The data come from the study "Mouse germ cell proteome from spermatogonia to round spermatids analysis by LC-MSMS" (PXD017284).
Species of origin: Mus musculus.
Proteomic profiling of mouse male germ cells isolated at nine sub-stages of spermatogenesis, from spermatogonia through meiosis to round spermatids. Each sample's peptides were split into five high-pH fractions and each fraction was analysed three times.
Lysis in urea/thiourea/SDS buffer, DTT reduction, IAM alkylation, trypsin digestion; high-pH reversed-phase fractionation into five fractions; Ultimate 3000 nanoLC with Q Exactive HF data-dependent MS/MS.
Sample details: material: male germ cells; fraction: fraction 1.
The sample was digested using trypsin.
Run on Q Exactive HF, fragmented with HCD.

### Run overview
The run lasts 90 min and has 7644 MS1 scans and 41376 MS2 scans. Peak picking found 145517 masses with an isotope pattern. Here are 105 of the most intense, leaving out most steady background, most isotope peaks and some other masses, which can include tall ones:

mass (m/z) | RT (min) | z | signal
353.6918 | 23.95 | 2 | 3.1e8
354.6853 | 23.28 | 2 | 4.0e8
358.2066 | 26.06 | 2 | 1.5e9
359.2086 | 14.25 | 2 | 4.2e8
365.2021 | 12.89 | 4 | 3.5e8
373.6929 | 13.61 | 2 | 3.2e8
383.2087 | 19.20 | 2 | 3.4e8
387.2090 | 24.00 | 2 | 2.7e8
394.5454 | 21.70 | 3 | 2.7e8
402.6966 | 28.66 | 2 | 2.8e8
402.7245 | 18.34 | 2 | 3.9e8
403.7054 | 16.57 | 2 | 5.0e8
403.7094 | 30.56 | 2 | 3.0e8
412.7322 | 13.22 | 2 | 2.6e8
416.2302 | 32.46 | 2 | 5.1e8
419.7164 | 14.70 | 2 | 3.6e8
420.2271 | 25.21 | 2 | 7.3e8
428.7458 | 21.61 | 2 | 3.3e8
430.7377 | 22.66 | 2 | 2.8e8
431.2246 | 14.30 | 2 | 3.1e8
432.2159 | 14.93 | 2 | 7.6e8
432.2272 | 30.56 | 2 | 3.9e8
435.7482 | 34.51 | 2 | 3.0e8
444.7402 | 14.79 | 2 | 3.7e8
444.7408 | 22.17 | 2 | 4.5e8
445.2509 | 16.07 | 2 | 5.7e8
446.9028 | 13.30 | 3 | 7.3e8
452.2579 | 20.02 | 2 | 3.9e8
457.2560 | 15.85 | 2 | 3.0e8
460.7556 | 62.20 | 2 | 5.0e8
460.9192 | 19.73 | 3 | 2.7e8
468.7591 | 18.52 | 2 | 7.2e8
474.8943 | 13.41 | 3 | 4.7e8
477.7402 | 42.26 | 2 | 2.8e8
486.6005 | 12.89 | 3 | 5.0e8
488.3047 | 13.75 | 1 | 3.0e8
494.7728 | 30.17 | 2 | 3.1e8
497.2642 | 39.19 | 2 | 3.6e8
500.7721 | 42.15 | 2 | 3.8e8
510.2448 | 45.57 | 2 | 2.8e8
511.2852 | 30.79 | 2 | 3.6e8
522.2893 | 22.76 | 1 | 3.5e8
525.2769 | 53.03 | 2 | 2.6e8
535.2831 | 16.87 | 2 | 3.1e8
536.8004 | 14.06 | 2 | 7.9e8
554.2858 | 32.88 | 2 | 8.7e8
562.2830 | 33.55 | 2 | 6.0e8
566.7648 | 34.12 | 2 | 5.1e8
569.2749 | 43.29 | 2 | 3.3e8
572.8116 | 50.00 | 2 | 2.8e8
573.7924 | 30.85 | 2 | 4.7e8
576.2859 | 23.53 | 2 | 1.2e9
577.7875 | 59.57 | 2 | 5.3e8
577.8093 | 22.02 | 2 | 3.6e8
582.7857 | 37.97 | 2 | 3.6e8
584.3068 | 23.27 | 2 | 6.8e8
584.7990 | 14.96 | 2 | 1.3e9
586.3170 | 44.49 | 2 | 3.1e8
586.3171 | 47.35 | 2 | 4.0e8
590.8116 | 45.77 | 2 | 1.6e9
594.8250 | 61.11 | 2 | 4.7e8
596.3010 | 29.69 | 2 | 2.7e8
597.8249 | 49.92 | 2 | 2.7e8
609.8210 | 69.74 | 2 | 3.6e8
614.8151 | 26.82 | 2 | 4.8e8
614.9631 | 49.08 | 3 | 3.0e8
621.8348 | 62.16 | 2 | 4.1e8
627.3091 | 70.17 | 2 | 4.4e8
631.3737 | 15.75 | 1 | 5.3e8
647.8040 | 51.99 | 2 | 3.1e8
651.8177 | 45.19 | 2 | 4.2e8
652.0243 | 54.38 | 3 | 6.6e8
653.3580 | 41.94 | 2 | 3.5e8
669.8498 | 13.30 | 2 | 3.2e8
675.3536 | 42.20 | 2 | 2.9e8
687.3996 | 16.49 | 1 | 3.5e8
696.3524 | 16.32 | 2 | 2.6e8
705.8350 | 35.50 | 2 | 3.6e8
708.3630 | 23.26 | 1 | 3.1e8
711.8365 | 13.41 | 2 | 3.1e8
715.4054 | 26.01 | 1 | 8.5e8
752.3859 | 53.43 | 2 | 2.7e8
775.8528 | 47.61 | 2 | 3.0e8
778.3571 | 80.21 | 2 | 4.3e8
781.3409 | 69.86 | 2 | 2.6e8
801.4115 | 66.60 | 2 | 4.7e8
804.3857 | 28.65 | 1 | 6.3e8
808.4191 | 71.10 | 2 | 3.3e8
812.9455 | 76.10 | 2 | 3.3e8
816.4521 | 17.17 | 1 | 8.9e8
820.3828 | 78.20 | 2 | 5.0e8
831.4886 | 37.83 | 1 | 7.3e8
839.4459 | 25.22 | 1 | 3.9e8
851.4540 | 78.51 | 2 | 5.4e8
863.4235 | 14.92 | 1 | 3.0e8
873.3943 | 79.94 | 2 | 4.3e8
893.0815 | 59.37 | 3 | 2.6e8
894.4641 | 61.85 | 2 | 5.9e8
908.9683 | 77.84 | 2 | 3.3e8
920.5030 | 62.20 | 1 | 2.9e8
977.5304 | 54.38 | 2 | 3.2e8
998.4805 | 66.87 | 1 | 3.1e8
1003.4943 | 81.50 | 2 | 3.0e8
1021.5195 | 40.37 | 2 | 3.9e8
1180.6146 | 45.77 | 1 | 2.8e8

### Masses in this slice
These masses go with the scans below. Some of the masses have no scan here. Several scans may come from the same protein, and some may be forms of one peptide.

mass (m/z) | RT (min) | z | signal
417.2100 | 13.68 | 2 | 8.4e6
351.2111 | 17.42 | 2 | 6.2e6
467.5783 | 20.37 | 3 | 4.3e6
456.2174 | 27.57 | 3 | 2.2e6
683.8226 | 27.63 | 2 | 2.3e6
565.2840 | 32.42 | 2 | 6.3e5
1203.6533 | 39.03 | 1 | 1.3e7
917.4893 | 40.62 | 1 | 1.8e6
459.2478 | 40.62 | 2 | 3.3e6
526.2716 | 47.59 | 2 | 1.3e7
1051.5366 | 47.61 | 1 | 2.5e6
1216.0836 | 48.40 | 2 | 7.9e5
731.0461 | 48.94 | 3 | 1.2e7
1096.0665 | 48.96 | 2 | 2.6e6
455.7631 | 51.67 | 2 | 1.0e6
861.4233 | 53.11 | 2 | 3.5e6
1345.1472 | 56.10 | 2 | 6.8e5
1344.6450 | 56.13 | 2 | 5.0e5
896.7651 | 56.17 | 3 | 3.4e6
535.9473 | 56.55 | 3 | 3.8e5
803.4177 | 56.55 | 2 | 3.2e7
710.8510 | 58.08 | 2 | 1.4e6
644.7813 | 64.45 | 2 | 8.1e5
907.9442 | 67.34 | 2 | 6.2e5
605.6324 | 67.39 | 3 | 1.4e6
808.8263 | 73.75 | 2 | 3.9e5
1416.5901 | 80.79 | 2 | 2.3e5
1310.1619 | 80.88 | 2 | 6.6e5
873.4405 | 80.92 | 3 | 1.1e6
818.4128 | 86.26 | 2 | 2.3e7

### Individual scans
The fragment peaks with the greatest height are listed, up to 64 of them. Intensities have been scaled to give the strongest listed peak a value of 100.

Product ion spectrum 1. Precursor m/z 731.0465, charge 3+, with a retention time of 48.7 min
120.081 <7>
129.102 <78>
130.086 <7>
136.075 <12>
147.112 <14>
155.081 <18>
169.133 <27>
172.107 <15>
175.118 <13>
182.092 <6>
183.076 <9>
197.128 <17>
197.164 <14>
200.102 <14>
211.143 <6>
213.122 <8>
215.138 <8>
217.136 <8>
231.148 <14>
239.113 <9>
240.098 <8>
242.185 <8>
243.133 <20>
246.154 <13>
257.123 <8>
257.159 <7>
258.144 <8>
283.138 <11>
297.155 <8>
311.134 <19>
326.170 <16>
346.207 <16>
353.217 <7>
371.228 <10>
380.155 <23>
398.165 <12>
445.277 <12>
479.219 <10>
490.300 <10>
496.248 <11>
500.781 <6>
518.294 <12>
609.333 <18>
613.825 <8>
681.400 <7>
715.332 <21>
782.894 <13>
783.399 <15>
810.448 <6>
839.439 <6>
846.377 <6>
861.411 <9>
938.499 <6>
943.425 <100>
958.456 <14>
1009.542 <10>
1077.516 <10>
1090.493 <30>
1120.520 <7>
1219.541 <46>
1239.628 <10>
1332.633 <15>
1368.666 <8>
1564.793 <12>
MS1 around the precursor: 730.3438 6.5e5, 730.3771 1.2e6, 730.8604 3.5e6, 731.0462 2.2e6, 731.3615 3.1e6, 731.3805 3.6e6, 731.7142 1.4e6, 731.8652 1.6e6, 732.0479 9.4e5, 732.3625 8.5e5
Matched peaks: 129.102 -> y(1)-H2O, 130.086 -> y(1)-NH3, 147.112 -> y(1), 172.107 -> a(2), 182.092 -> b(2)-H2O, 183.076 -> b(2)-NH3, 200.102 -> b(2), 239.113 -> b(3)-H2O, 240.098 -> b(3)-NH3, 257.123 -> b(3), 257.159 -> y(2)-H2O, 258.144 -> y(2)-NH3, 311.134 -> b(4)-NH3, 326.170 -> internal PVE, 346.207 -> y(3), 398.165 -> b(5)-NH3, 445.277 -> y(4), 496.248 -> b(6)-H2O, 609.333 -> b(7)-H2O, 681.400 -> y(6), 782.894 -> y(14)^2+, 783.399 -> y(14)^2+ M+1, 810.448 -> y(7), 839.439 -> y(15)^2+, 938.499 -> y(8), 1009.542 -> y(9), 1239.628 -> y(11), 1368.666 -> y(12), 1564.793 -> y(14)
Proposed peptide: QAGASVLPVETEAQEHVVAQK (99%)
Protein: Band 4.1-like protein 2 (Epb41l2, O70318)
Probable second peptide in the scan: KIEFPMPNEEAR (2+, m/z 730.86): 175.118 -> y(1), 242.185 -> b(2), 246.154 -> y(2), 371.228 -> b(3), 518.294 -> b(4), 715.332 -> y(6), 846.377 -> y(7), 943.425 -> y(8), 1090.493 -> y(9), 1219.541 -> y(10)

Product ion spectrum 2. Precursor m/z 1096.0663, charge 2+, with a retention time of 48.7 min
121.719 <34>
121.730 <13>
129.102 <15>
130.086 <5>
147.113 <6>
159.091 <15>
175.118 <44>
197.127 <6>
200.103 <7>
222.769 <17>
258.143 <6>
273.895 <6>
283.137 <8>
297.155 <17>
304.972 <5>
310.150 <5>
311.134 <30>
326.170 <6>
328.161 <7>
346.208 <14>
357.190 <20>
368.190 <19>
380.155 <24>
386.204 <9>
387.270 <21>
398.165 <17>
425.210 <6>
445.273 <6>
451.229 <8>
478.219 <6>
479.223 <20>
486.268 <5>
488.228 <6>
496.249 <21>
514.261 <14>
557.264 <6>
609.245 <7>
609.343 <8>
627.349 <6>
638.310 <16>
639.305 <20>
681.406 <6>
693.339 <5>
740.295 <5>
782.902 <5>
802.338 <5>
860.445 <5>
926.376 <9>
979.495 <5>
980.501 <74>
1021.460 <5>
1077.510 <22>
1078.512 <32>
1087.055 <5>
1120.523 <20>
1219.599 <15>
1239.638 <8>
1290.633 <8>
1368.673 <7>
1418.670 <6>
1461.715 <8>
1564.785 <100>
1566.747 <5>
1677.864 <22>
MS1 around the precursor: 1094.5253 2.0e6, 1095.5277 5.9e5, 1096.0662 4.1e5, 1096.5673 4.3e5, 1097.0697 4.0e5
Same neutral mass as scan 1, at another charge and at about the same time. The peaks in common include that scan's y(1), y(3), y(4), y(6), y(11), y(12), y(14) and y(14)^2+.
Matched peaks: 129.102 -> y(1)-H2O, 130.086 -> y(1)-NH3, 147.113 -> y(1), 200.103 -> b(2), 258.143 -> y(2)-NH3, 310.150 -> b(4)-H2O, 311.134 -> b(4)-NH3, 326.170 -> internal PVE, 328.161 -> b(4), 346.208 -> y(3), 398.165 -> b(5)-NH3, 445.273 -> y(4), 486.268 -> a(6), 496.249 -> b(6)-H2O, 514.261 -> b(6), 609.343 -> b(7)-H2O, 627.349 -> b(7), 681.406 -> y(6), 782.902 -> y(14)^2+, 1087.055 -> precursor-H2O^2+, 1239.638 -> y(11), 1368.673 -> y(12), 1564.785 -> y(14), 1677.864 -> y(15)
Proposed peptide: QAGASVLPVETEAQEHVVAQK (99%)
Protein: Band 4.1-like protein 2 (Epb41l2, O70318)

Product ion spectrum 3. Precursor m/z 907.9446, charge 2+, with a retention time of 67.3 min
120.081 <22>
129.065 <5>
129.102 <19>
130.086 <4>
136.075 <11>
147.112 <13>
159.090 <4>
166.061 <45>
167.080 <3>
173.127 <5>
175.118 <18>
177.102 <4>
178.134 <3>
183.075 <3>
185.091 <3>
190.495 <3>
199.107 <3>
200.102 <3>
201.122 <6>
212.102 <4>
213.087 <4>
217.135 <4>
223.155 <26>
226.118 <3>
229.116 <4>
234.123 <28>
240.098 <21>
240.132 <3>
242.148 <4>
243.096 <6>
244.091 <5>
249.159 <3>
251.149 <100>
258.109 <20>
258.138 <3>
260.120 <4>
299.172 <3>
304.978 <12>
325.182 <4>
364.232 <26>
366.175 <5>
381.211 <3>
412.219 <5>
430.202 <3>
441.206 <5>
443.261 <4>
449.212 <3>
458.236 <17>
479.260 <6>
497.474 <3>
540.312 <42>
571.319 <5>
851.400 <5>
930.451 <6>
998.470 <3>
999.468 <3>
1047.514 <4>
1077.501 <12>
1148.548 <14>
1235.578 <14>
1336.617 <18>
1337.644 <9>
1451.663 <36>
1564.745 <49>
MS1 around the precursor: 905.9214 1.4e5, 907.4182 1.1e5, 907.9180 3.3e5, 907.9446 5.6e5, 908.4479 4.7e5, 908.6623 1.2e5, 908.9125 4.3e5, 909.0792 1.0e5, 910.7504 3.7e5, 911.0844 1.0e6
Matched peaks: 120.081 -> immonium F, 175.118 -> y(1), 201.122 -> internal LD-CO, 223.155 -> a(2), 229.116 -> internal LD, 251.149 -> b(2), 364.232 -> b(3), 366.175 -> internal HLD, 441.206 -> y(4)-NH3, 458.236 -> y(4), 479.260 -> b(4), 571.319 -> y(5), 851.400 -> y(15)^2+, 930.451 -> y(8), 1077.501 -> y(9), 1148.548 -> y(10), 1235.578 -> y(11), 1336.617 -> y(12), 1451.663 -> y(13), 1564.745 -> y(14)
Proposed peptide: IHLDTSAFTEELPGER (99%)
Protein: R3H and coiled-coil domain-containing protein 1 (R3hcc1, Q8BSI6)

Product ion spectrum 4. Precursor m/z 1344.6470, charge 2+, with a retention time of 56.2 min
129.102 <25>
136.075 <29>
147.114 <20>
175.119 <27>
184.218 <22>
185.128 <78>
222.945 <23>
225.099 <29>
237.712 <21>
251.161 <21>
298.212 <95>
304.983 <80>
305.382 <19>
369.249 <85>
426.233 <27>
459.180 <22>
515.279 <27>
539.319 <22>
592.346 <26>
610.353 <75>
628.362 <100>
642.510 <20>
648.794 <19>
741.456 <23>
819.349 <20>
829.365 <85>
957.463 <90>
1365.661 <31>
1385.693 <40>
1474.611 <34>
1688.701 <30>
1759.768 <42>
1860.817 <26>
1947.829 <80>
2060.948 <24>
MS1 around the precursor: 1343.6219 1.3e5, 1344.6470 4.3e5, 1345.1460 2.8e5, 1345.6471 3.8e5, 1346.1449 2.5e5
Matched peaks: 185.128 -> b(2), 225.099 -> internal SH, 298.212 -> b(3), 369.249 -> b(4), 459.180 -> y(4), 539.319 -> b(6)-H2O, 610.353 -> b(7)-H2O, 628.362 -> b(7), 741.456 -> b(8), 829.365 -> y(8), 957.463 -> y(9), 1759.768 -> y(18), 1860.817 -> y(19), 1947.829 -> y(20), 2060.948 -> y(21)
Proposed peptide: ALLASTAISTAVDNSGSGDKPSSVSHSE (90%)
Protein: MAGE family member A13 (Magea13, Q99PA7)

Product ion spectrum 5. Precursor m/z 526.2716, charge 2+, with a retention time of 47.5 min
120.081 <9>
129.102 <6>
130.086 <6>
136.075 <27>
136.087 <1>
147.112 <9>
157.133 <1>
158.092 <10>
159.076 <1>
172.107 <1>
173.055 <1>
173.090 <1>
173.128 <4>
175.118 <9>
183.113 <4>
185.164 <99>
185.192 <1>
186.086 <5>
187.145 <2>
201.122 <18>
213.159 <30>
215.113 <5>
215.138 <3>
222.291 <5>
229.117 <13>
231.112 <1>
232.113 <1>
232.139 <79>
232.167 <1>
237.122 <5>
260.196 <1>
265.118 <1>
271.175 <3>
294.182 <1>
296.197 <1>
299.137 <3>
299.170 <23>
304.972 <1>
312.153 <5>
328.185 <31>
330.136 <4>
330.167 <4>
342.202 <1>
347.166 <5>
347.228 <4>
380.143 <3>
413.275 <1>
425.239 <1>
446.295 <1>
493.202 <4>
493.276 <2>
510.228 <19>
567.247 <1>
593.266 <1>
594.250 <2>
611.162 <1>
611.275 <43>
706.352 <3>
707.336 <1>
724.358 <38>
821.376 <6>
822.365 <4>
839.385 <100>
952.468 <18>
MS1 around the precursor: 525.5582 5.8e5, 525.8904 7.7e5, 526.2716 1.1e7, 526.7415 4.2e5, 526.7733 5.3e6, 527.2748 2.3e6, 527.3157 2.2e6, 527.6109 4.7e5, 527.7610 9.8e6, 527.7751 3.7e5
Matched peaks: 136.075 -> immonium Y, 158.092 -> y(1)-NH3, 173.055 -> internal DG, 175.118 -> y(1), 185.164 -> a(2), 187.145 -> internal LT-CO, 201.122 -> internal LD-CO, 213.159 -> b(2), 215.113 -> y(2)-NH3, 215.138 -> internal LT, 229.117 -> internal LD, 232.139 -> y(2), 237.122 -> internal TY-CO, 265.118 -> internal TY, 312.153 -> internal DLT-H2O, 328.185 -> b(3), 330.136 -> y(3)-NH3, 330.167 -> internal DLT, 342.202 -> internal LDL, 347.166 -> y(3), 380.143 -> internal TYD, 493.202 -> y(4)-NH3, 510.228 -> y(4), 593.266 -> y(5)-H2O, 594.250 -> y(5)-NH3, 611.275 -> y(5), 706.352 -> y(6)-H2O, 707.336 -> y(6)-NH3, 724.358 -> y(6), 821.376 -> y(7)-H2O, 822.365 -> y(7)-NH3, 839.385 -> y(7), 952.468 -> y(8)
Proposed peptide: VLDLTYDGR (99%)
Protein: MAGE family member A13 (Magea13, Q99PA7)

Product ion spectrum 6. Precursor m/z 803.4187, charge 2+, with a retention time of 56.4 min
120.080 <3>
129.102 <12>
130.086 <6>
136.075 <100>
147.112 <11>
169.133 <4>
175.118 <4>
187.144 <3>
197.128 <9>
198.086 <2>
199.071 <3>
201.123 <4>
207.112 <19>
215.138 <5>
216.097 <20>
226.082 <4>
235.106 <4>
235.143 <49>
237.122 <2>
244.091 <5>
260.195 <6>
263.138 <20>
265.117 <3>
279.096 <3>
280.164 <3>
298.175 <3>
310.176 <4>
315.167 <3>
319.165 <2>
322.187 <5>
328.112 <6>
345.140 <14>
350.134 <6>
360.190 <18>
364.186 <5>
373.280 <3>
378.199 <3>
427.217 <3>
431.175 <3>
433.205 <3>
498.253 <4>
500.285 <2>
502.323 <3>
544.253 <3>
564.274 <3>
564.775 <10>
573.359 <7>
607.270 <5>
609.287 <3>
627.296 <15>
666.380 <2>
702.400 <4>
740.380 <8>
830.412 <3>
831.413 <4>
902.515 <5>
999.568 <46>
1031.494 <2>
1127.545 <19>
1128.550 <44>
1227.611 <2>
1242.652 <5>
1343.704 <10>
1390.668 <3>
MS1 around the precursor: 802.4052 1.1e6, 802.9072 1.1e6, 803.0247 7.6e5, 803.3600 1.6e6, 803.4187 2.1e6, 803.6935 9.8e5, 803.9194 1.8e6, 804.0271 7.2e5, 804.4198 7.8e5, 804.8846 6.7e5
Matched peaks: 129.102 -> y(1)-H2O, 130.086 -> y(1)-NH3, 136.075 -> immonium Y, 147.112 -> y(1), 169.133 -> internal PV-CO, 197.128 -> internal PV, 198.086 -> internal TN-H2O, 201.123 -> internal VT, 216.097 -> internal TN, 226.082 -> internal NE-H2O, 235.143 -> a(2), 244.091 -> internal NE, 260.195 -> y(2), 263.138 -> b(2), 280.164 -> internal PVT-H2O, 298.175 -> internal PVT, 315.167 -> internal VTN, 345.140 -> internal TNE, 364.186 -> b(3), 373.280 -> y(3), 427.217 -> internal EPVT, 431.175 -> internal TEAE, 498.253 -> internal PVTEA, 500.285 -> y(9)^2+, 502.323 -> y(4), 573.359 -> y(5), 607.270 -> b(5), 627.296 -> internal PVTEAE, 702.400 -> y(6), 902.515 -> y(8), 999.568 -> y(9), 1242.652 -> y(11), 1343.704 -> y(12)
Proposed peptide: YVTNEPVTEAEILK (99%)
Protein: MAGE family member A13 (Magea13, Q99PA7)

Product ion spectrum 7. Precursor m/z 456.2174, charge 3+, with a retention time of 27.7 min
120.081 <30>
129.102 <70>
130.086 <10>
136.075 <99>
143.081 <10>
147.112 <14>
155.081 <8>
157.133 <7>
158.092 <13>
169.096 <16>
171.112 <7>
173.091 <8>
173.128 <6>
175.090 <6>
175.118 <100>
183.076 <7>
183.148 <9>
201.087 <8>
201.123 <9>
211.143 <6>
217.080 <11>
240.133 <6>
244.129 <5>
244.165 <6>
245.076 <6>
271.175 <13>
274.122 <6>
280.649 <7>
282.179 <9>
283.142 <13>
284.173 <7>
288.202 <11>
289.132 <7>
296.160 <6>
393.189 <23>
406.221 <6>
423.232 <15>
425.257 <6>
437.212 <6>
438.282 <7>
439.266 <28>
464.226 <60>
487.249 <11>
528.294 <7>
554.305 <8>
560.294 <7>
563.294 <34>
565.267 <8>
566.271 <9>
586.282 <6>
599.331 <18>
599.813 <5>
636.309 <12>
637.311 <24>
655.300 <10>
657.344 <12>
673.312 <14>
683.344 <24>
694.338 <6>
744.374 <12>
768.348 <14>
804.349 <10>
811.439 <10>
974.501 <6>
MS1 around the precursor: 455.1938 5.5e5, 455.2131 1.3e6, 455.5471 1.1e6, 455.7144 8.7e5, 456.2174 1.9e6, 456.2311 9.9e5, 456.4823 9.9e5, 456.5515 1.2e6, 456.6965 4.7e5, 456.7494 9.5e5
Matched peaks: 120.081 -> b(2)-H2O^2+, 158.092 -> y(1)-NH3, 175.118 -> y(1), 240.133 -> b(2)-NH3, 289.132 -> y(2)-NH3, 393.189 -> y(3), 464.226 -> y(4), 563.294 -> y(5), 586.282 -> b(5), 655.300 -> b(6)-H2O, 673.312 -> b(6), 694.338 -> y(6), 804.349 -> b(7)
Proposed peptide: KQAEESMVASMR (99%)
Protein: ADP-ribosylation factor GTPase-activating protein 2 (Arfgap2, Q99K28)

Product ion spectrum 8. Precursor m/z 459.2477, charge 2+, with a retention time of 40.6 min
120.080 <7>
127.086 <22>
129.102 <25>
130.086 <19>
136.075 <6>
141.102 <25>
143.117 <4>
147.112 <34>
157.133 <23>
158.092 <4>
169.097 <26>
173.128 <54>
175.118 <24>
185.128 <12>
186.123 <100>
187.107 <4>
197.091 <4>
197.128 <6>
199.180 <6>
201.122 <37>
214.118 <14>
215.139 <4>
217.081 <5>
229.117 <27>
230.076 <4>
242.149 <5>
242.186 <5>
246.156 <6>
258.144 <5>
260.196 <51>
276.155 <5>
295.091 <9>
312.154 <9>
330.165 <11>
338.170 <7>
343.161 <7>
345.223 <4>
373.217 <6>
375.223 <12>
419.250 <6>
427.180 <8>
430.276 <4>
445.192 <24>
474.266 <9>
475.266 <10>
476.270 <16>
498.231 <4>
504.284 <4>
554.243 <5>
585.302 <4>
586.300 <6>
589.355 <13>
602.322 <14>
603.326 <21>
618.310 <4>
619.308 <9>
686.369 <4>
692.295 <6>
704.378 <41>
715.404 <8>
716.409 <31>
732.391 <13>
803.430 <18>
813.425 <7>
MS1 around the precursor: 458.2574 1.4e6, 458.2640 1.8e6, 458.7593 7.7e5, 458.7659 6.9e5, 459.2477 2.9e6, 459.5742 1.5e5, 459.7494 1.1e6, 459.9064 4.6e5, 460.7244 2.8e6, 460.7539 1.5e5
Matched peaks: 129.102 -> y(1)-H2O, 130.086 -> y(1)-NH3, 147.112 -> y(1), 186.123 -> a(2), 197.091 -> b(2)-NH3, 214.118 -> b(2), 242.186 -> y(2)-H2O, 260.196 -> y(2), 312.154 -> internal DLT-H2O, 330.165 -> internal DLT, 375.223 -> y(3), 445.192 -> internal DLTD, 476.270 -> y(4), 589.355 -> y(5), 686.369 -> y(6)-H2O, 704.378 -> y(6)
Proposed peptide: NVDLTDIK (99%)
Protein: RNA helicase Mov10l1 (Mov10l1, Q99MV5)

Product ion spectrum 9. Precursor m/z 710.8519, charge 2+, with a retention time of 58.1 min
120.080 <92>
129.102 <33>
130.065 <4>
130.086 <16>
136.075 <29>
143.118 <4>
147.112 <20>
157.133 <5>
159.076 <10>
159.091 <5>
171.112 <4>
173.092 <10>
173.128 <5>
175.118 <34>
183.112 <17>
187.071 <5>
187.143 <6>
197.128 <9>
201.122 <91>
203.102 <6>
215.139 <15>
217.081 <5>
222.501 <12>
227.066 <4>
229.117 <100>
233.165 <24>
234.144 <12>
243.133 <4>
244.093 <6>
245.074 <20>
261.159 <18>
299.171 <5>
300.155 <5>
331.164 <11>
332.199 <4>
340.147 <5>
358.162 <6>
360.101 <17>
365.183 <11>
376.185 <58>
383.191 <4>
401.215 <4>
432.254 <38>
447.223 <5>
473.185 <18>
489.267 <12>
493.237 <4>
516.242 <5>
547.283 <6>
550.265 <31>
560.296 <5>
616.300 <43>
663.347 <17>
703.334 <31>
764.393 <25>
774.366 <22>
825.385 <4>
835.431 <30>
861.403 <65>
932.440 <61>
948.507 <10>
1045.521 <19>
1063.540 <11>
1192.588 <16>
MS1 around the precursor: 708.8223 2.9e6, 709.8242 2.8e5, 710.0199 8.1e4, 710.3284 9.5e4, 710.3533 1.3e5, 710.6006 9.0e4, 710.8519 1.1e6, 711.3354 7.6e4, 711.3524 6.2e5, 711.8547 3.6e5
Matched peaks: 129.102 -> y(1)-H2O, 130.086 -> y(1)-NH3, 147.112 -> y(1), 201.122 -> a(2), 229.117 -> b(2), 234.144 -> y(2), 299.171 -> internal LGQ, 300.155 -> internal DLA, 340.147 -> b(3)-H2O, 358.162 -> b(3), 360.101 -> internal DED, 365.183 -> y(3), 473.185 -> b(4), 493.237 -> y(4), 550.265 -> y(5), 663.347 -> y(6), 764.393 -> y(7), 835.431 -> y(8), 948.507 -> y(9), 1045.521 -> y(10)-H2O, 1063.540 -> y(10), 1192.588 -> y(11)
Proposed peptide: LDEDLATLGQMSK (99%)
Protein: Rho guanine nucleotide exchange factor 17 (Arhgef17, Q80U35)

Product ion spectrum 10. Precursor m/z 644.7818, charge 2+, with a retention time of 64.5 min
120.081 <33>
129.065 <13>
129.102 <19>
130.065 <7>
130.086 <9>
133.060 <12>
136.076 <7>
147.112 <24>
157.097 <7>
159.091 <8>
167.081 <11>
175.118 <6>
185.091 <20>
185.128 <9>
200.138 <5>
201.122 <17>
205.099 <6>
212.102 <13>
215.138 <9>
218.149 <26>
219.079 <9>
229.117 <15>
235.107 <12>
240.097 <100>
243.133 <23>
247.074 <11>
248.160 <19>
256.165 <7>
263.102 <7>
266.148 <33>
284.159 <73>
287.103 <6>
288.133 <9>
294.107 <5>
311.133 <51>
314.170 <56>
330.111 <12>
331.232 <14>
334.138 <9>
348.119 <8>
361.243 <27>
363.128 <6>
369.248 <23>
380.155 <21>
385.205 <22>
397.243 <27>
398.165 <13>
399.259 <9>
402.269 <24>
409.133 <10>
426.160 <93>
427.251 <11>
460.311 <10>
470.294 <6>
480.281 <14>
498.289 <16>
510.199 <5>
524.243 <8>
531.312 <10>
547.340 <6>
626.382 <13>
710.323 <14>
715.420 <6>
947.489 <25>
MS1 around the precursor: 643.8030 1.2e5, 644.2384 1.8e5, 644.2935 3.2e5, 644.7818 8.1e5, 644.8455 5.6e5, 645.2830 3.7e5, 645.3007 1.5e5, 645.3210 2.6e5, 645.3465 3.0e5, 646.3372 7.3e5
Matched peaks: 133.060 -> y(1), 159.091 -> immonium W, 247.074 -> y(2)-NH3, 524.243 -> b(5), 710.323 -> b(6)
Proposed peptide: HGTDLWIDSMN (55%) or anything else (45%)
Protein: ADP-ribosylation factor GTPase-activating protein 2 (Arfgap2, Q99K28), if the peptide is right

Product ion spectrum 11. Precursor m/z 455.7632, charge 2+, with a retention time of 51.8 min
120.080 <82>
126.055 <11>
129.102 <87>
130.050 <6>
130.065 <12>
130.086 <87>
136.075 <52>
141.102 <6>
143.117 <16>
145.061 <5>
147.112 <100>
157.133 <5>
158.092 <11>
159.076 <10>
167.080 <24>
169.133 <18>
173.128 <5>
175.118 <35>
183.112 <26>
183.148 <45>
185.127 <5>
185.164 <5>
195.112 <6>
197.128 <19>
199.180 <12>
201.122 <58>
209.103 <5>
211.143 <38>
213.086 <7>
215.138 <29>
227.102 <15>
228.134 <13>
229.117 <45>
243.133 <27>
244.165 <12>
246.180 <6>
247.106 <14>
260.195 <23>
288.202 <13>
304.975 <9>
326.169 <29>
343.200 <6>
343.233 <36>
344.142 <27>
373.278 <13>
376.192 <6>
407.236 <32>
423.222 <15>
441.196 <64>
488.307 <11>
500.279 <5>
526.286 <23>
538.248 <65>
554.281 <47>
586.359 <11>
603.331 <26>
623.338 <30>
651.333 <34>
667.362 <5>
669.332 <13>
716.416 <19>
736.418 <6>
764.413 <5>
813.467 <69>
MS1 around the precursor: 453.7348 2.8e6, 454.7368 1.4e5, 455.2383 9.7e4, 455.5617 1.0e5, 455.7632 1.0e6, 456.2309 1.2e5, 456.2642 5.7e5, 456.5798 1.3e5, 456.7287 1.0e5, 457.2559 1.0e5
Matched peaks: 129.102 -> y(1)-H2O, 130.086 -> y(1)-NH3, 147.112 -> y(1), 195.112 -> b(2), 260.195 -> y(2), 326.169 -> internal PID, 344.142 -> internal IDD, 373.278 -> y(3), 407.236 -> y(7)^2+, 423.222 -> b(4), 441.196 -> internal PIDD, 488.307 -> y(4), 538.248 -> b(5), 554.281 -> internal PIDDL, 603.331 -> y(5), 623.338 -> a(6), 651.333 -> b(6), 667.362 -> internal PIDDLI, 716.416 -> y(6), 736.418 -> a(7), 764.413 -> b(7), 813.467 -> y(7)
Proposed peptide: PPIDDLIK (99%)
Protein: Importin subunit alpha-3 (Kpna4, O35343) (or a close relative)

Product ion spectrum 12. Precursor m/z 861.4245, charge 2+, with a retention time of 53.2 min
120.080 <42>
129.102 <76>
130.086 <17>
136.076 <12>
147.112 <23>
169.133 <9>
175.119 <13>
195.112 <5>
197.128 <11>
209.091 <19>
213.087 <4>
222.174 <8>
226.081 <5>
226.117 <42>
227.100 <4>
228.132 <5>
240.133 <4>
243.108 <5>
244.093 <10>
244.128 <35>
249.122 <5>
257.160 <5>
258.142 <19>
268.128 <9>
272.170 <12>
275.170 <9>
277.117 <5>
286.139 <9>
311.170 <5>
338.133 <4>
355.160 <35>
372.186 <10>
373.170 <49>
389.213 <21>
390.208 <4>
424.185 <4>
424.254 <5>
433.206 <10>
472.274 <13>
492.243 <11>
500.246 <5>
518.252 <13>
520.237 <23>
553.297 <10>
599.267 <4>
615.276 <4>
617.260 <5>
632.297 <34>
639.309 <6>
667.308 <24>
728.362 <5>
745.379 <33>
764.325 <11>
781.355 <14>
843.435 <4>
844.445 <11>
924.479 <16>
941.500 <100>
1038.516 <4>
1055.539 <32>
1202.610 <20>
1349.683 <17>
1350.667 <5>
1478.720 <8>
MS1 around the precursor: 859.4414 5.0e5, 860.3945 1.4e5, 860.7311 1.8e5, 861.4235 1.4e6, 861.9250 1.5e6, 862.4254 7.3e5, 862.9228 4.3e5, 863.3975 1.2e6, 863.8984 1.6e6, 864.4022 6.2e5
Matched peaks: 120.080 -> immonium F, 129.102 -> y(1)-H2O, 130.086 -> y(1)-NH3, 147.112 -> y(1), 169.133 -> internal PV-CO, 197.128 -> internal PV, 226.081 -> internal NE-H2O, 226.117 -> b(2)-H2O, 227.100 -> b(2)-NH3, 228.132 -> internal LN, 243.108 -> internal NQ, 244.093 -> internal NE, 244.128 -> b(2), 249.122 -> internal EF-CO, 257.160 -> y(2)-H2O, 258.142 -> y(2)-NH3, 275.170 -> y(2), 277.117 -> internal EF, 311.170 -> internal NPV, 355.160 -> b(3)-H2O, 372.186 -> y(3)-NH3, 373.170 -> b(3), 389.213 -> y(3), 424.185 -> internal EFF, 424.254 -> internal NPVL, 492.243 -> a(4), 500.246 -> y(4)-H2O, 518.252 -> y(4), 520.237 -> b(4), 553.297 -> internal PVLNE, 615.276 -> y(5)-NH3, 632.297 -> y(5), 639.309 -> a(5), 667.308 -> b(5), 745.379 -> y(6), 764.325 -> b(6)-NH3, 781.355 -> b(6), 844.445 -> y(7), 924.479 -> y(8)-NH3, 941.500 -> y(8), 1038.516 -> y(9)-NH3, 1055.539 -> y(9), 1202.610 -> y(10), 1349.683 -> y(11), 1478.720 -> y(12)
Proposed peptide: DKEFFNPVLNENQK (99%)
Protein: RNA helicase Mov10l1 (Mov10l1, Q99MV5)

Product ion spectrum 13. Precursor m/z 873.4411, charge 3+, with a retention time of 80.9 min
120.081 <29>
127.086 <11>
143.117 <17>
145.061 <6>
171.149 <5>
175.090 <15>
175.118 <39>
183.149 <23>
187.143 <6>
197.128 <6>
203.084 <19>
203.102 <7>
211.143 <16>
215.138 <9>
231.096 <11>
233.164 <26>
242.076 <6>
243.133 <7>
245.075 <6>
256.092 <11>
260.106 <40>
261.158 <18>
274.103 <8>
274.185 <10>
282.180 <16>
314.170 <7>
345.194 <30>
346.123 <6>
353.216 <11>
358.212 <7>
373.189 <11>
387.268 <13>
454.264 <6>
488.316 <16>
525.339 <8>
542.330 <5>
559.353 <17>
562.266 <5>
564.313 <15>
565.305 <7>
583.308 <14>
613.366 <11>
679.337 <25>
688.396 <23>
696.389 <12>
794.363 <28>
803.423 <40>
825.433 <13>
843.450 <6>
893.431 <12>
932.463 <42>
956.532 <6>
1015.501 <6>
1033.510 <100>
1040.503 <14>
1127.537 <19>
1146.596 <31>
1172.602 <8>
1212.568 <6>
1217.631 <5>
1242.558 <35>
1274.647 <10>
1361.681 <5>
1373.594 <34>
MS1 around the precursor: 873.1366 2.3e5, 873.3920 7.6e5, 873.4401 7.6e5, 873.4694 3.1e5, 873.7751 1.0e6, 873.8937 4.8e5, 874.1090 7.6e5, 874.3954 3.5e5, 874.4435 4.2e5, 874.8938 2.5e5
Matched peaks: 120.081 -> immonium F, 145.061 -> internal SG, 175.118 -> y(1), 183.149 -> internal PI-CO, 187.143 -> internal IT-CO, 197.128 -> internal IT-H2O, 203.102 -> internal TE-CO, 211.143 -> internal PI, 215.138 -> internal IT, 231.096 -> internal TE, 233.164 -> a(2), 243.133 -> internal EL, 245.075 -> internal ED, 261.158 -> b(2), 274.185 -> y(2), 282.180 -> internal PIA, 346.123 -> internal TED, 353.216 -> internal PIAA, 358.212 -> b(3), 387.268 -> y(3), 454.264 -> internal PIAAT, 488.316 -> y(4), 542.330 -> b(5), 559.353 -> y(5), 583.308 -> internal PIAATE, 613.366 -> b(6), 688.396 -> y(6), 803.423 -> y(7), 843.450 -> b(8), 932.463 -> y(8), 956.532 -> b(9), 1015.501 -> y(9)-H2O, 1033.510 -> y(9), 1146.596 -> y(10), 1217.631 -> y(11), 1274.647 -> y(12), 1361.681 -> y(13)
Proposed peptide: LFPIAATELEGDSGAITEDEATLVR (99%)
Protein: Phosphorylase b kinase gamma catalytic chain, liver/testis isoform (Phkg2, Q9DB30)

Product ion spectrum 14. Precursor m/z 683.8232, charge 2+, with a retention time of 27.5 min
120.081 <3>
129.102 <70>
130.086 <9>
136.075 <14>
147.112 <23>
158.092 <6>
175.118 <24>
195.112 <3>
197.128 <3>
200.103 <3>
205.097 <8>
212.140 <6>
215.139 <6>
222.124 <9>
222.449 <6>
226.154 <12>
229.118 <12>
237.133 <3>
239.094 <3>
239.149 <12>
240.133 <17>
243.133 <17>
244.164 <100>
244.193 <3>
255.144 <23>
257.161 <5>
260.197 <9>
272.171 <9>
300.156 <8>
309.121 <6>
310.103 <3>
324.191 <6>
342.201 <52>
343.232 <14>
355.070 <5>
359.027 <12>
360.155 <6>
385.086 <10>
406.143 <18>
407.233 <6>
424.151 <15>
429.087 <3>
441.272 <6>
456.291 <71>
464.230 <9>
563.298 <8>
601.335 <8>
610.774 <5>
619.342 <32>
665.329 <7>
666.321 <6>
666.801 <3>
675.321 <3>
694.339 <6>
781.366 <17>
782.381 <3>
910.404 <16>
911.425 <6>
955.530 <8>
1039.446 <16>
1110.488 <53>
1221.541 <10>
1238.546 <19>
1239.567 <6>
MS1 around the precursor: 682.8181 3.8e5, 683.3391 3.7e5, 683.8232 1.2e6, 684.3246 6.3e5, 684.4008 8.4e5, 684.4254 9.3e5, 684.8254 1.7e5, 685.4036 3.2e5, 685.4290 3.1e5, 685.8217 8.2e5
The same neutral mass as scan 7, at another charge and at about the same time. Shared peaks include scan 7's y(1), y(4), y(5) and y(6).
Matched peaks: 158.092 -> y(1)-NH3, 175.118 -> y(1), 239.149 -> b(2)-H2O, 240.133 -> b(2)-NH3, 257.161 -> b(2), 464.230 -> y(4), 563.298 -> y(5), 610.774 -> y(11)-H2O^2+, 675.321 -> precursor-NH3^2+, 694.339 -> y(6), 781.366 -> y(7), 910.404 -> y(8), 1039.446 -> y(9), 1110.488 -> y(10), 1221.541 -> y(11)-NH3, 1238.546 -> y(11)
Proposed peptide: KQAEESMVASMR (99%)
Protein: ADP-ribosylation factor GTPase-activating protein 2 (Arfgap2, Q99K28)

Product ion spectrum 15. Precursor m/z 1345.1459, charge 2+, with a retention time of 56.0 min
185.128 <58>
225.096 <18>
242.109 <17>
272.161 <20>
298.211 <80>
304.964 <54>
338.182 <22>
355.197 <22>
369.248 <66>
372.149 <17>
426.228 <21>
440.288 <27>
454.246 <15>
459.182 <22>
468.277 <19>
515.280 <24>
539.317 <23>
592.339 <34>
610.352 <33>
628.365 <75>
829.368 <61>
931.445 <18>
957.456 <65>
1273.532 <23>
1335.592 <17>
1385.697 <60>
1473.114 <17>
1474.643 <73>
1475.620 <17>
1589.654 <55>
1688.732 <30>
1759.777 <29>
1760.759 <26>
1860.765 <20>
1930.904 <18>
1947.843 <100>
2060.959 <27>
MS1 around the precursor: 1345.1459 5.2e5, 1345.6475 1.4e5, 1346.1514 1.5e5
Matched peaks: 185.128 -> b(2), 225.096 -> internal SH, 272.161 -> internal LAS, 298.211 -> b(3), 369.248 -> b(4), 372.149 -> y(3), 459.182 -> y(4), 539.317 -> b(6)-H2O, 610.352 -> b(7)-H2O, 628.365 -> b(7), 829.368 -> y(8), 957.456 -> y(9), 1474.643 -> y(15), 1589.654 -> y(16), 1688.732 -> y(17), 1759.777 -> y(18), 1947.843 -> y(20)
Proposed peptide: ALLASTAISTAVDNSGSGDKPSSVSHSE picked at isotope +1 (90%)
Protein: MAGE family member A13 (Magea13, Q99PA7)

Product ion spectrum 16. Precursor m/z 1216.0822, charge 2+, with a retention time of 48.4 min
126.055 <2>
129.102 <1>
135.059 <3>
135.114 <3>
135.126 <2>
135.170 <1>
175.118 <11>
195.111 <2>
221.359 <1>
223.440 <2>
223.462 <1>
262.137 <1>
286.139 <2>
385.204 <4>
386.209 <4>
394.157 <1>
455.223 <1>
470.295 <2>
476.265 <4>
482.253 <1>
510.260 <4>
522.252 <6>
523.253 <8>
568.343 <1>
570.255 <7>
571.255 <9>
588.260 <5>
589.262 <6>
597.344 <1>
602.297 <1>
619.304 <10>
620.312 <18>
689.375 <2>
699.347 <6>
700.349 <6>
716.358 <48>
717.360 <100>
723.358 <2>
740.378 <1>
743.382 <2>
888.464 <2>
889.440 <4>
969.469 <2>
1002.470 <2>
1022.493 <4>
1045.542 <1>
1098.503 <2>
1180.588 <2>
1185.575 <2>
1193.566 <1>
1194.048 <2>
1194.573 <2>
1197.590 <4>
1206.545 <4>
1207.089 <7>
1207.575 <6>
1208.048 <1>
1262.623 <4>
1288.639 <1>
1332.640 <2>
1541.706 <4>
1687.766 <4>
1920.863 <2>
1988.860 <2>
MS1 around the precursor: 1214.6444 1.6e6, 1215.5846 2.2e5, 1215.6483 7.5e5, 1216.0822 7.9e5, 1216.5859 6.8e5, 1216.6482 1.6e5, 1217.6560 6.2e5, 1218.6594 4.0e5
Matched peaks: 175.118 -> y(1), 510.260 -> y(4), 743.382 -> b(6), 889.440 -> y(7), 969.469 -> b(8), 1002.470 -> b(17)-H2O^2+, 1022.493 -> y(17)^2+, 1098.503 -> b(9), 1197.590 -> b(10), 1207.089 -> precursor-NH3^2+, 1332.640 -> y(11), 1541.706 -> b(13), 1687.766 -> y(14), 1920.863 -> b(16)
Proposed peptide: WAETVRPEEVSQEHIETAYR picked at isotope +1 (90%)
Protein: Ubiquitin carboxyl-terminal hydrolase 48 (Usp48, Q3V0C5)

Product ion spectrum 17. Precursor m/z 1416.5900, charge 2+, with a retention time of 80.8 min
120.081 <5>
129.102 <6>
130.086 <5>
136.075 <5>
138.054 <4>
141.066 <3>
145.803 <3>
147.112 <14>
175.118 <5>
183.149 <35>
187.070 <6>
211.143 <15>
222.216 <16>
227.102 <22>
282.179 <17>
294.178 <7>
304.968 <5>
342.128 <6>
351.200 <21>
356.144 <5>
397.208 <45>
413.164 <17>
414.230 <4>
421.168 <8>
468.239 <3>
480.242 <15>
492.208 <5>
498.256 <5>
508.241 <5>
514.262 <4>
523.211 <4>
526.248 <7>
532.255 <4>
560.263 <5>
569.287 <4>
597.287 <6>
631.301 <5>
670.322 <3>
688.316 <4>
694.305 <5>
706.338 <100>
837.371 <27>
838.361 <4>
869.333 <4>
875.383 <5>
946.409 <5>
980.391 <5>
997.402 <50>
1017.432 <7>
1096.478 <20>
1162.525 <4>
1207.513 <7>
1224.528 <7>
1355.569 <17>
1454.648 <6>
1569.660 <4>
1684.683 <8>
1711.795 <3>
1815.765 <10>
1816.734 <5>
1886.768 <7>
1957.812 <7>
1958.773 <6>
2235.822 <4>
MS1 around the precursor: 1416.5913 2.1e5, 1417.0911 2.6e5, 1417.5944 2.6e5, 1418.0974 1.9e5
Matched peaks: 120.081 -> immonium F, 129.102 -> y(1)-H2O, 130.086 -> y(1)-NH3, 136.075 -> immonium Y, 147.112 -> y(1), 183.149 -> internal PI-CO, 187.070 -> b(2), 211.143 -> internal PI, 227.102 -> internal EP, 282.179 -> internal PIA, 294.178 -> y(2), 342.128 -> internal DEP, 351.200 -> y(3), 356.144 -> internal PEE, 397.208 -> internal PIAD, 413.164 -> b(4), 421.168 -> internal ADYA, 480.242 -> y(4), 498.256 -> a(5), 508.241 -> b(5)-H2O, 526.248 -> b(5), 569.287 -> a(6), 597.287 -> b(6), 631.301 -> internal PIADYA, 688.316 -> y(6)-H2O, 694.305 -> b(7)-H2O, 706.338 -> y(6), 837.371 -> y(7), 875.383 -> b(8), 946.409 -> b(9), 980.391 -> y(8)-NH3, 997.402 -> y(8), 1017.432 -> b(10), 1096.478 -> y(9), 1207.513 -> y(10)-NH3, 1224.528 -> y(10), 1355.569 -> y(11), 1454.648 -> y(12), 1569.660 -> y(13), 1684.683 -> y(14), 1815.765 -> y(15), 1886.768 -> y(16), 1957.812 -> y(17)
Proposed peptide: ADEPIADYAAMDDVMQVC(+57.02)MPEEGFK (99%)
Protein: Ubiquitin carboxyl-terminal hydrolase 48 (Usp48, Q3V0C5)

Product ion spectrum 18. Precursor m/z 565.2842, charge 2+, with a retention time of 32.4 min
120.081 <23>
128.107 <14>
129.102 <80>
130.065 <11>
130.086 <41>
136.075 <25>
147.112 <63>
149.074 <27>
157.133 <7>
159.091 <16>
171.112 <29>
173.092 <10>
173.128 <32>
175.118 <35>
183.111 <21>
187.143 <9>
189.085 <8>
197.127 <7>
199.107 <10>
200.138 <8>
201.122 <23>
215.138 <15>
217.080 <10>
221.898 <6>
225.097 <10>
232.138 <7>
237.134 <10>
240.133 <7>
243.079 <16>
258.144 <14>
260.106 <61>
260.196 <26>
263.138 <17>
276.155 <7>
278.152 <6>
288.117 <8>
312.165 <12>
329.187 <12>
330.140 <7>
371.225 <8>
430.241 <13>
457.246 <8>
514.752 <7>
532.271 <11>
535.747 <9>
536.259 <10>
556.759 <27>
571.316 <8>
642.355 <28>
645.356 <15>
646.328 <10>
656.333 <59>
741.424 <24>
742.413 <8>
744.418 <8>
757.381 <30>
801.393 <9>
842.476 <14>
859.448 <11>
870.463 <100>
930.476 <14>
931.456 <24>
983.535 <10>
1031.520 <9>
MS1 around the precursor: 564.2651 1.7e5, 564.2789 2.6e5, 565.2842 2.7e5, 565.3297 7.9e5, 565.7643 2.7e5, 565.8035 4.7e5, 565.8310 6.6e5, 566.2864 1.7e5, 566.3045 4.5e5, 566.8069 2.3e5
Matched peaks: 175.118 -> y(1), 232.138 -> y(2), 243.079 -> b(2)-NH3, 260.106 -> b(2), 312.165 -> y(3)-NH3, 329.187 -> y(3), 430.241 -> y(4), 656.333 -> y(6), 757.381 -> y(7), 870.463 -> y(8)
Proposed peptide: MQITPETPGR (99%)
Protein: Protein aurora borealis (Bora, Q8BS90)
Probable second peptide in the scan: VTADVINAAEK (2+, m/z 565.80): 147.112 -> y(1), 201.122 -> b(2), 276.155 -> y(2), 532.271 -> y(5), 645.356 -> y(6), 744.418 -> y(7), 859.448 -> y(8)

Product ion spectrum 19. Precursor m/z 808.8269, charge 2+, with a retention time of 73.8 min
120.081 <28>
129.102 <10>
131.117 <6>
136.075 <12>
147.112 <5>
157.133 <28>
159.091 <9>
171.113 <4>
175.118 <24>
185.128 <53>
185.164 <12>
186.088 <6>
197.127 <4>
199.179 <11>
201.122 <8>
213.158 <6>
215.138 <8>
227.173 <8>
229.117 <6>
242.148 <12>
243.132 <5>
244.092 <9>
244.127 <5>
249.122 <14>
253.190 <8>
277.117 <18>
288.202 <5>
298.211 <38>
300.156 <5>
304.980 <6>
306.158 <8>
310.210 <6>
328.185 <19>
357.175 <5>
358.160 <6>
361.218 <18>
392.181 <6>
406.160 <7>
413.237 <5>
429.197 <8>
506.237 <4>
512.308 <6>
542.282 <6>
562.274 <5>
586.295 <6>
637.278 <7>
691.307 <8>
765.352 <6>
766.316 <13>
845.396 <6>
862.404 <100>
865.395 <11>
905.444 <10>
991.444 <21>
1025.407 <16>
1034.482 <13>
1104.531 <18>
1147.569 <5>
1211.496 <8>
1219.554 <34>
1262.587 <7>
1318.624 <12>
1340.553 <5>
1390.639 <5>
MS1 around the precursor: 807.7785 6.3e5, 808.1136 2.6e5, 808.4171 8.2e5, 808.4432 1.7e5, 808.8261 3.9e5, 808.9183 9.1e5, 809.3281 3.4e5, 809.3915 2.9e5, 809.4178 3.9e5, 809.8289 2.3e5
Matched peaks: 120.081 -> immonium F, 159.091 -> immonium W, 175.118 -> y(1), 249.122 -> a(2), 277.117 -> b(2), 306.158 -> y(2), 406.160 -> b(3), 506.237 -> y(4), 637.278 -> y(5), 766.316 -> y(6), 865.395 -> y(7), 1211.496 -> y(9)
Proposed peptide: FEEWC(+57.02)VEMAEMR (99%)
Protein: Ubiquitin carboxyl-terminal hydrolase 48 (Usp48, Q3V0C5)

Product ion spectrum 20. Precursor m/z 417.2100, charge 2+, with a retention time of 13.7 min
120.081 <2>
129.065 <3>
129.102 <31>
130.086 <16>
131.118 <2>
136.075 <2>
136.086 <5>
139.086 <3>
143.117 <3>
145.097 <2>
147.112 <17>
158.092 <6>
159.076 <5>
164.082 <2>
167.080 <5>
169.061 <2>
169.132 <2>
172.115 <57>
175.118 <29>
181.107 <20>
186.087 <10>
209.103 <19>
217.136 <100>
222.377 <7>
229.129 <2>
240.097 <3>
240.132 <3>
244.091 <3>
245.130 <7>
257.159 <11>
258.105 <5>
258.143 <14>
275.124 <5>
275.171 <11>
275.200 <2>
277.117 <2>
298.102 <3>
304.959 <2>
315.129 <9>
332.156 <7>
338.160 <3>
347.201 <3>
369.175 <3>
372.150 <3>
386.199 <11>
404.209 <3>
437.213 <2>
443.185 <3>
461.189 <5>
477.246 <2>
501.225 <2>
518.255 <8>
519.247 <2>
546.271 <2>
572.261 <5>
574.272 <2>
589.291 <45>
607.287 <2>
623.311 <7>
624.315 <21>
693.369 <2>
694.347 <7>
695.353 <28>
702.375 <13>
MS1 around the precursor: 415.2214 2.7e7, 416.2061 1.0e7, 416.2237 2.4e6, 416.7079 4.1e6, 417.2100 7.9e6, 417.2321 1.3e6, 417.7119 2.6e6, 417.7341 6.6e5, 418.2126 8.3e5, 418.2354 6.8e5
Matched peaks: 129.102 -> y(1)-H2O, 130.086 -> y(1)-NH3, 147.112 -> y(1), 158.092 -> internal AN-CO, 186.087 -> internal AN, 217.136 -> a(2), 240.097 -> internal EQ-H2O, 244.091 -> internal NE, 245.130 -> b(2), 257.159 -> y(2)-H2O, 258.105 -> internal EQ, 258.143 -> y(2)-NH3, 275.171 -> y(2), 315.129 -> internal ANE, 372.150 -> internal NEQ, 386.199 -> y(3)-H2O, 404.209 -> y(3), 443.185 -> internal ANEQ, 501.225 -> y(4)-NH3, 518.255 -> y(4), 572.261 -> y(5)-NH3, 589.291 -> y(5), 702.375 -> y(6)
Proposed peptide: MIANEQK (99%)
Protein: Ubiquitin carboxyl-terminal hydrolase 48 (Usp48, Q3V0C5)

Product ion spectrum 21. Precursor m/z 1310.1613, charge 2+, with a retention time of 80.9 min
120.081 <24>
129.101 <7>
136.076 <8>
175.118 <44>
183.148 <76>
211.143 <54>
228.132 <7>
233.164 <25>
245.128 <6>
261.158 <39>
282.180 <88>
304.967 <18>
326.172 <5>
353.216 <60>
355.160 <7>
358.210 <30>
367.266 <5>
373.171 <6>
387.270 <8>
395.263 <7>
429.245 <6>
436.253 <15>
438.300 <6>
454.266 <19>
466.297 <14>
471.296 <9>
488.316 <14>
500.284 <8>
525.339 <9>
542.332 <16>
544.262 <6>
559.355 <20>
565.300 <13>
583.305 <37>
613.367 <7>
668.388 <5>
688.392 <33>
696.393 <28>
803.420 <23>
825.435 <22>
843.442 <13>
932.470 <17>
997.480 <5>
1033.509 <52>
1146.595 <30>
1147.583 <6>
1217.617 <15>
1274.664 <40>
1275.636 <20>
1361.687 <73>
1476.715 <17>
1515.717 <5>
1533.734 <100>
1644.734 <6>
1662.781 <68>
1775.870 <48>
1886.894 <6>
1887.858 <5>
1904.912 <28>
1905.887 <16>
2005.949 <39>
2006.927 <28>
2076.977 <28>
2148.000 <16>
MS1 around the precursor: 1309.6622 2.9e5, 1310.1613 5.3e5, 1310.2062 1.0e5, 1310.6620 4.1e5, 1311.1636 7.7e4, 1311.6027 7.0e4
Matched peaks: 120.081 -> immonium F, 175.118 -> y(1), 183.148 -> internal PI-CO, 211.143 -> internal PI, 233.164 -> a(2), 245.128 -> internal FP, 261.158 -> b(2), 282.180 -> internal PIA, 353.216 -> internal PIAA, 358.210 -> b(3), 373.171 -> internal AATE, 387.270 -> y(3), 429.245 -> internal FPIA, 454.266 -> internal PIAAT, 471.296 -> b(4), 488.316 -> y(4), 542.332 -> b(5), 559.355 -> y(5), 583.305 -> internal PIAATE, 613.367 -> b(6), 688.392 -> y(6), 803.420 -> y(7), 825.435 -> b(8)-H2O, 932.470 -> y(8), 1033.509 -> y(9), 1146.595 -> y(10), 1217.617 -> y(11), 1274.664 -> y(12), 1361.687 -> y(13), 1476.715 -> y(14), 1515.717 -> y(15)-H2O, 1533.734 -> y(15), 1662.781 -> y(16), 1775.870 -> y(17), 1886.894 -> y(18)-H2O, 1887.858 -> y(18)-NH3, 1904.912 -> y(18), 2005.949 -> y(19), 2076.977 -> y(20), 2148.000 -> y(21)
Proposed peptide: LFPIAATELEGDSGAITEDEATLVR picked at isotope +1 (99%)
Protein: Phosphorylase b kinase gamma catalytic chain, liver/testis isoform (Phkg2, Q9DB30)

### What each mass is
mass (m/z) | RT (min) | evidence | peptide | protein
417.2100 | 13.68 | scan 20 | MIANEQK | Usp48
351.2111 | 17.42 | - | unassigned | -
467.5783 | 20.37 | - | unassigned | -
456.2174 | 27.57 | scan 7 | KQAEESMVASMR | Arfgap2
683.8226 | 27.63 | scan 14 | KQAEESMVASMR | Arfgap2
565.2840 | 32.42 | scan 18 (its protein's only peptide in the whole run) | MQITPETPGR | Bora (rests on one peptide)
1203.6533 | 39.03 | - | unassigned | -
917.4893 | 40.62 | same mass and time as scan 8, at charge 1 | NVDLTDIK | Mov10l1
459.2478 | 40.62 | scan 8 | NVDLTDIK | Mov10l1
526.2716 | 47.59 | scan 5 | VLDLTYDGR | Magea13
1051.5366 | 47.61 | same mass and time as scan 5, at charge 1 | VLDLTYDGR | Magea13
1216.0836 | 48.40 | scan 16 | WAETVRPEEVSQEHIETAYR picked at isotope +1 | Usp48
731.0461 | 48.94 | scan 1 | QAGASVLPVETEAQEHVVAQK | Epb41l2
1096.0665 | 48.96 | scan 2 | QAGASVLPVETEAQEHVVAQK | Epb41l2
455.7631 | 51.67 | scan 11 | PPIDDLIK | Kpna4 (or a close relative)
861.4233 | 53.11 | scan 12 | DKEFFNPVLNENQK | Mov10l1
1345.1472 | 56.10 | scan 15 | ALLASTAISTAVDNSGSGDKPSSVSHSE picked at isotope +1 | Magea13
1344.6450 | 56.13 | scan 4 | ALLASTAISTAVDNSGSGDKPSSVSHSE | Magea13
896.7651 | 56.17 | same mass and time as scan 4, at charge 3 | ALLASTAISTAVDNSGSGDKPSSVSHSE | Magea13
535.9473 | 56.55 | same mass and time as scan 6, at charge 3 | YVTNEPVTEAEILK | Magea13
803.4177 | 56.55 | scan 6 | YVTNEPVTEAEILK | Magea13
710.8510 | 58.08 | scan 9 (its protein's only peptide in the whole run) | LDEDLATLGQMSK | Arhgef17 (rests on one peptide)
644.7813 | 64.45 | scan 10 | HGTDLWIDSMN (uncertain) | Arfgap2, if the peptide is right
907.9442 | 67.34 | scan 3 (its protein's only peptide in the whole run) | IHLDTSAFTEELPGER | R3hcc1 (rests on one peptide)
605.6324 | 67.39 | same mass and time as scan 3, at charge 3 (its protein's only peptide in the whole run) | IHLDTSAFTEELPGER | R3hcc1 (rests on one peptide)
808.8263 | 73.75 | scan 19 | FEEWC(+57.02)VEMAEMR | Usp48
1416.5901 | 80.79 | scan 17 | ADEPIADYAAMDDVMQVC(+57.02)MPEEGFK | Usp48
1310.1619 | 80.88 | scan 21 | LFPIAATELEGDSGAITEDEATLVR picked at isotope +1 | Phkg2
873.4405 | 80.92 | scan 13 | LFPIAATELEGDSGAITEDEATLVR | Phkg2
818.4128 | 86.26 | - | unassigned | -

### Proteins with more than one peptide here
- Scans 4, 5, 6 and 15: 3 peptides of MAGE family member A13 (Magea13, Q99PA7). These scans cover residues 99-112, 156-164 and 293-320 of its 320 residues.
- Scans 8 and 12: 2 peptides of RNA helicase Mov10l1 (Mov10l1, Q99MV5). These scans cover residues 739-752 and 1084-1091 of its 1187 residues.
- Scans 16, 17, 19 and 20: 4 peptides of Ubiquitin carboxyl-terminal hydrolase 48 (Usp48, Q3V0C5). These scans cover residues 14-33, 446-457, 710-716 and 1021-1045 of its 1052 residues.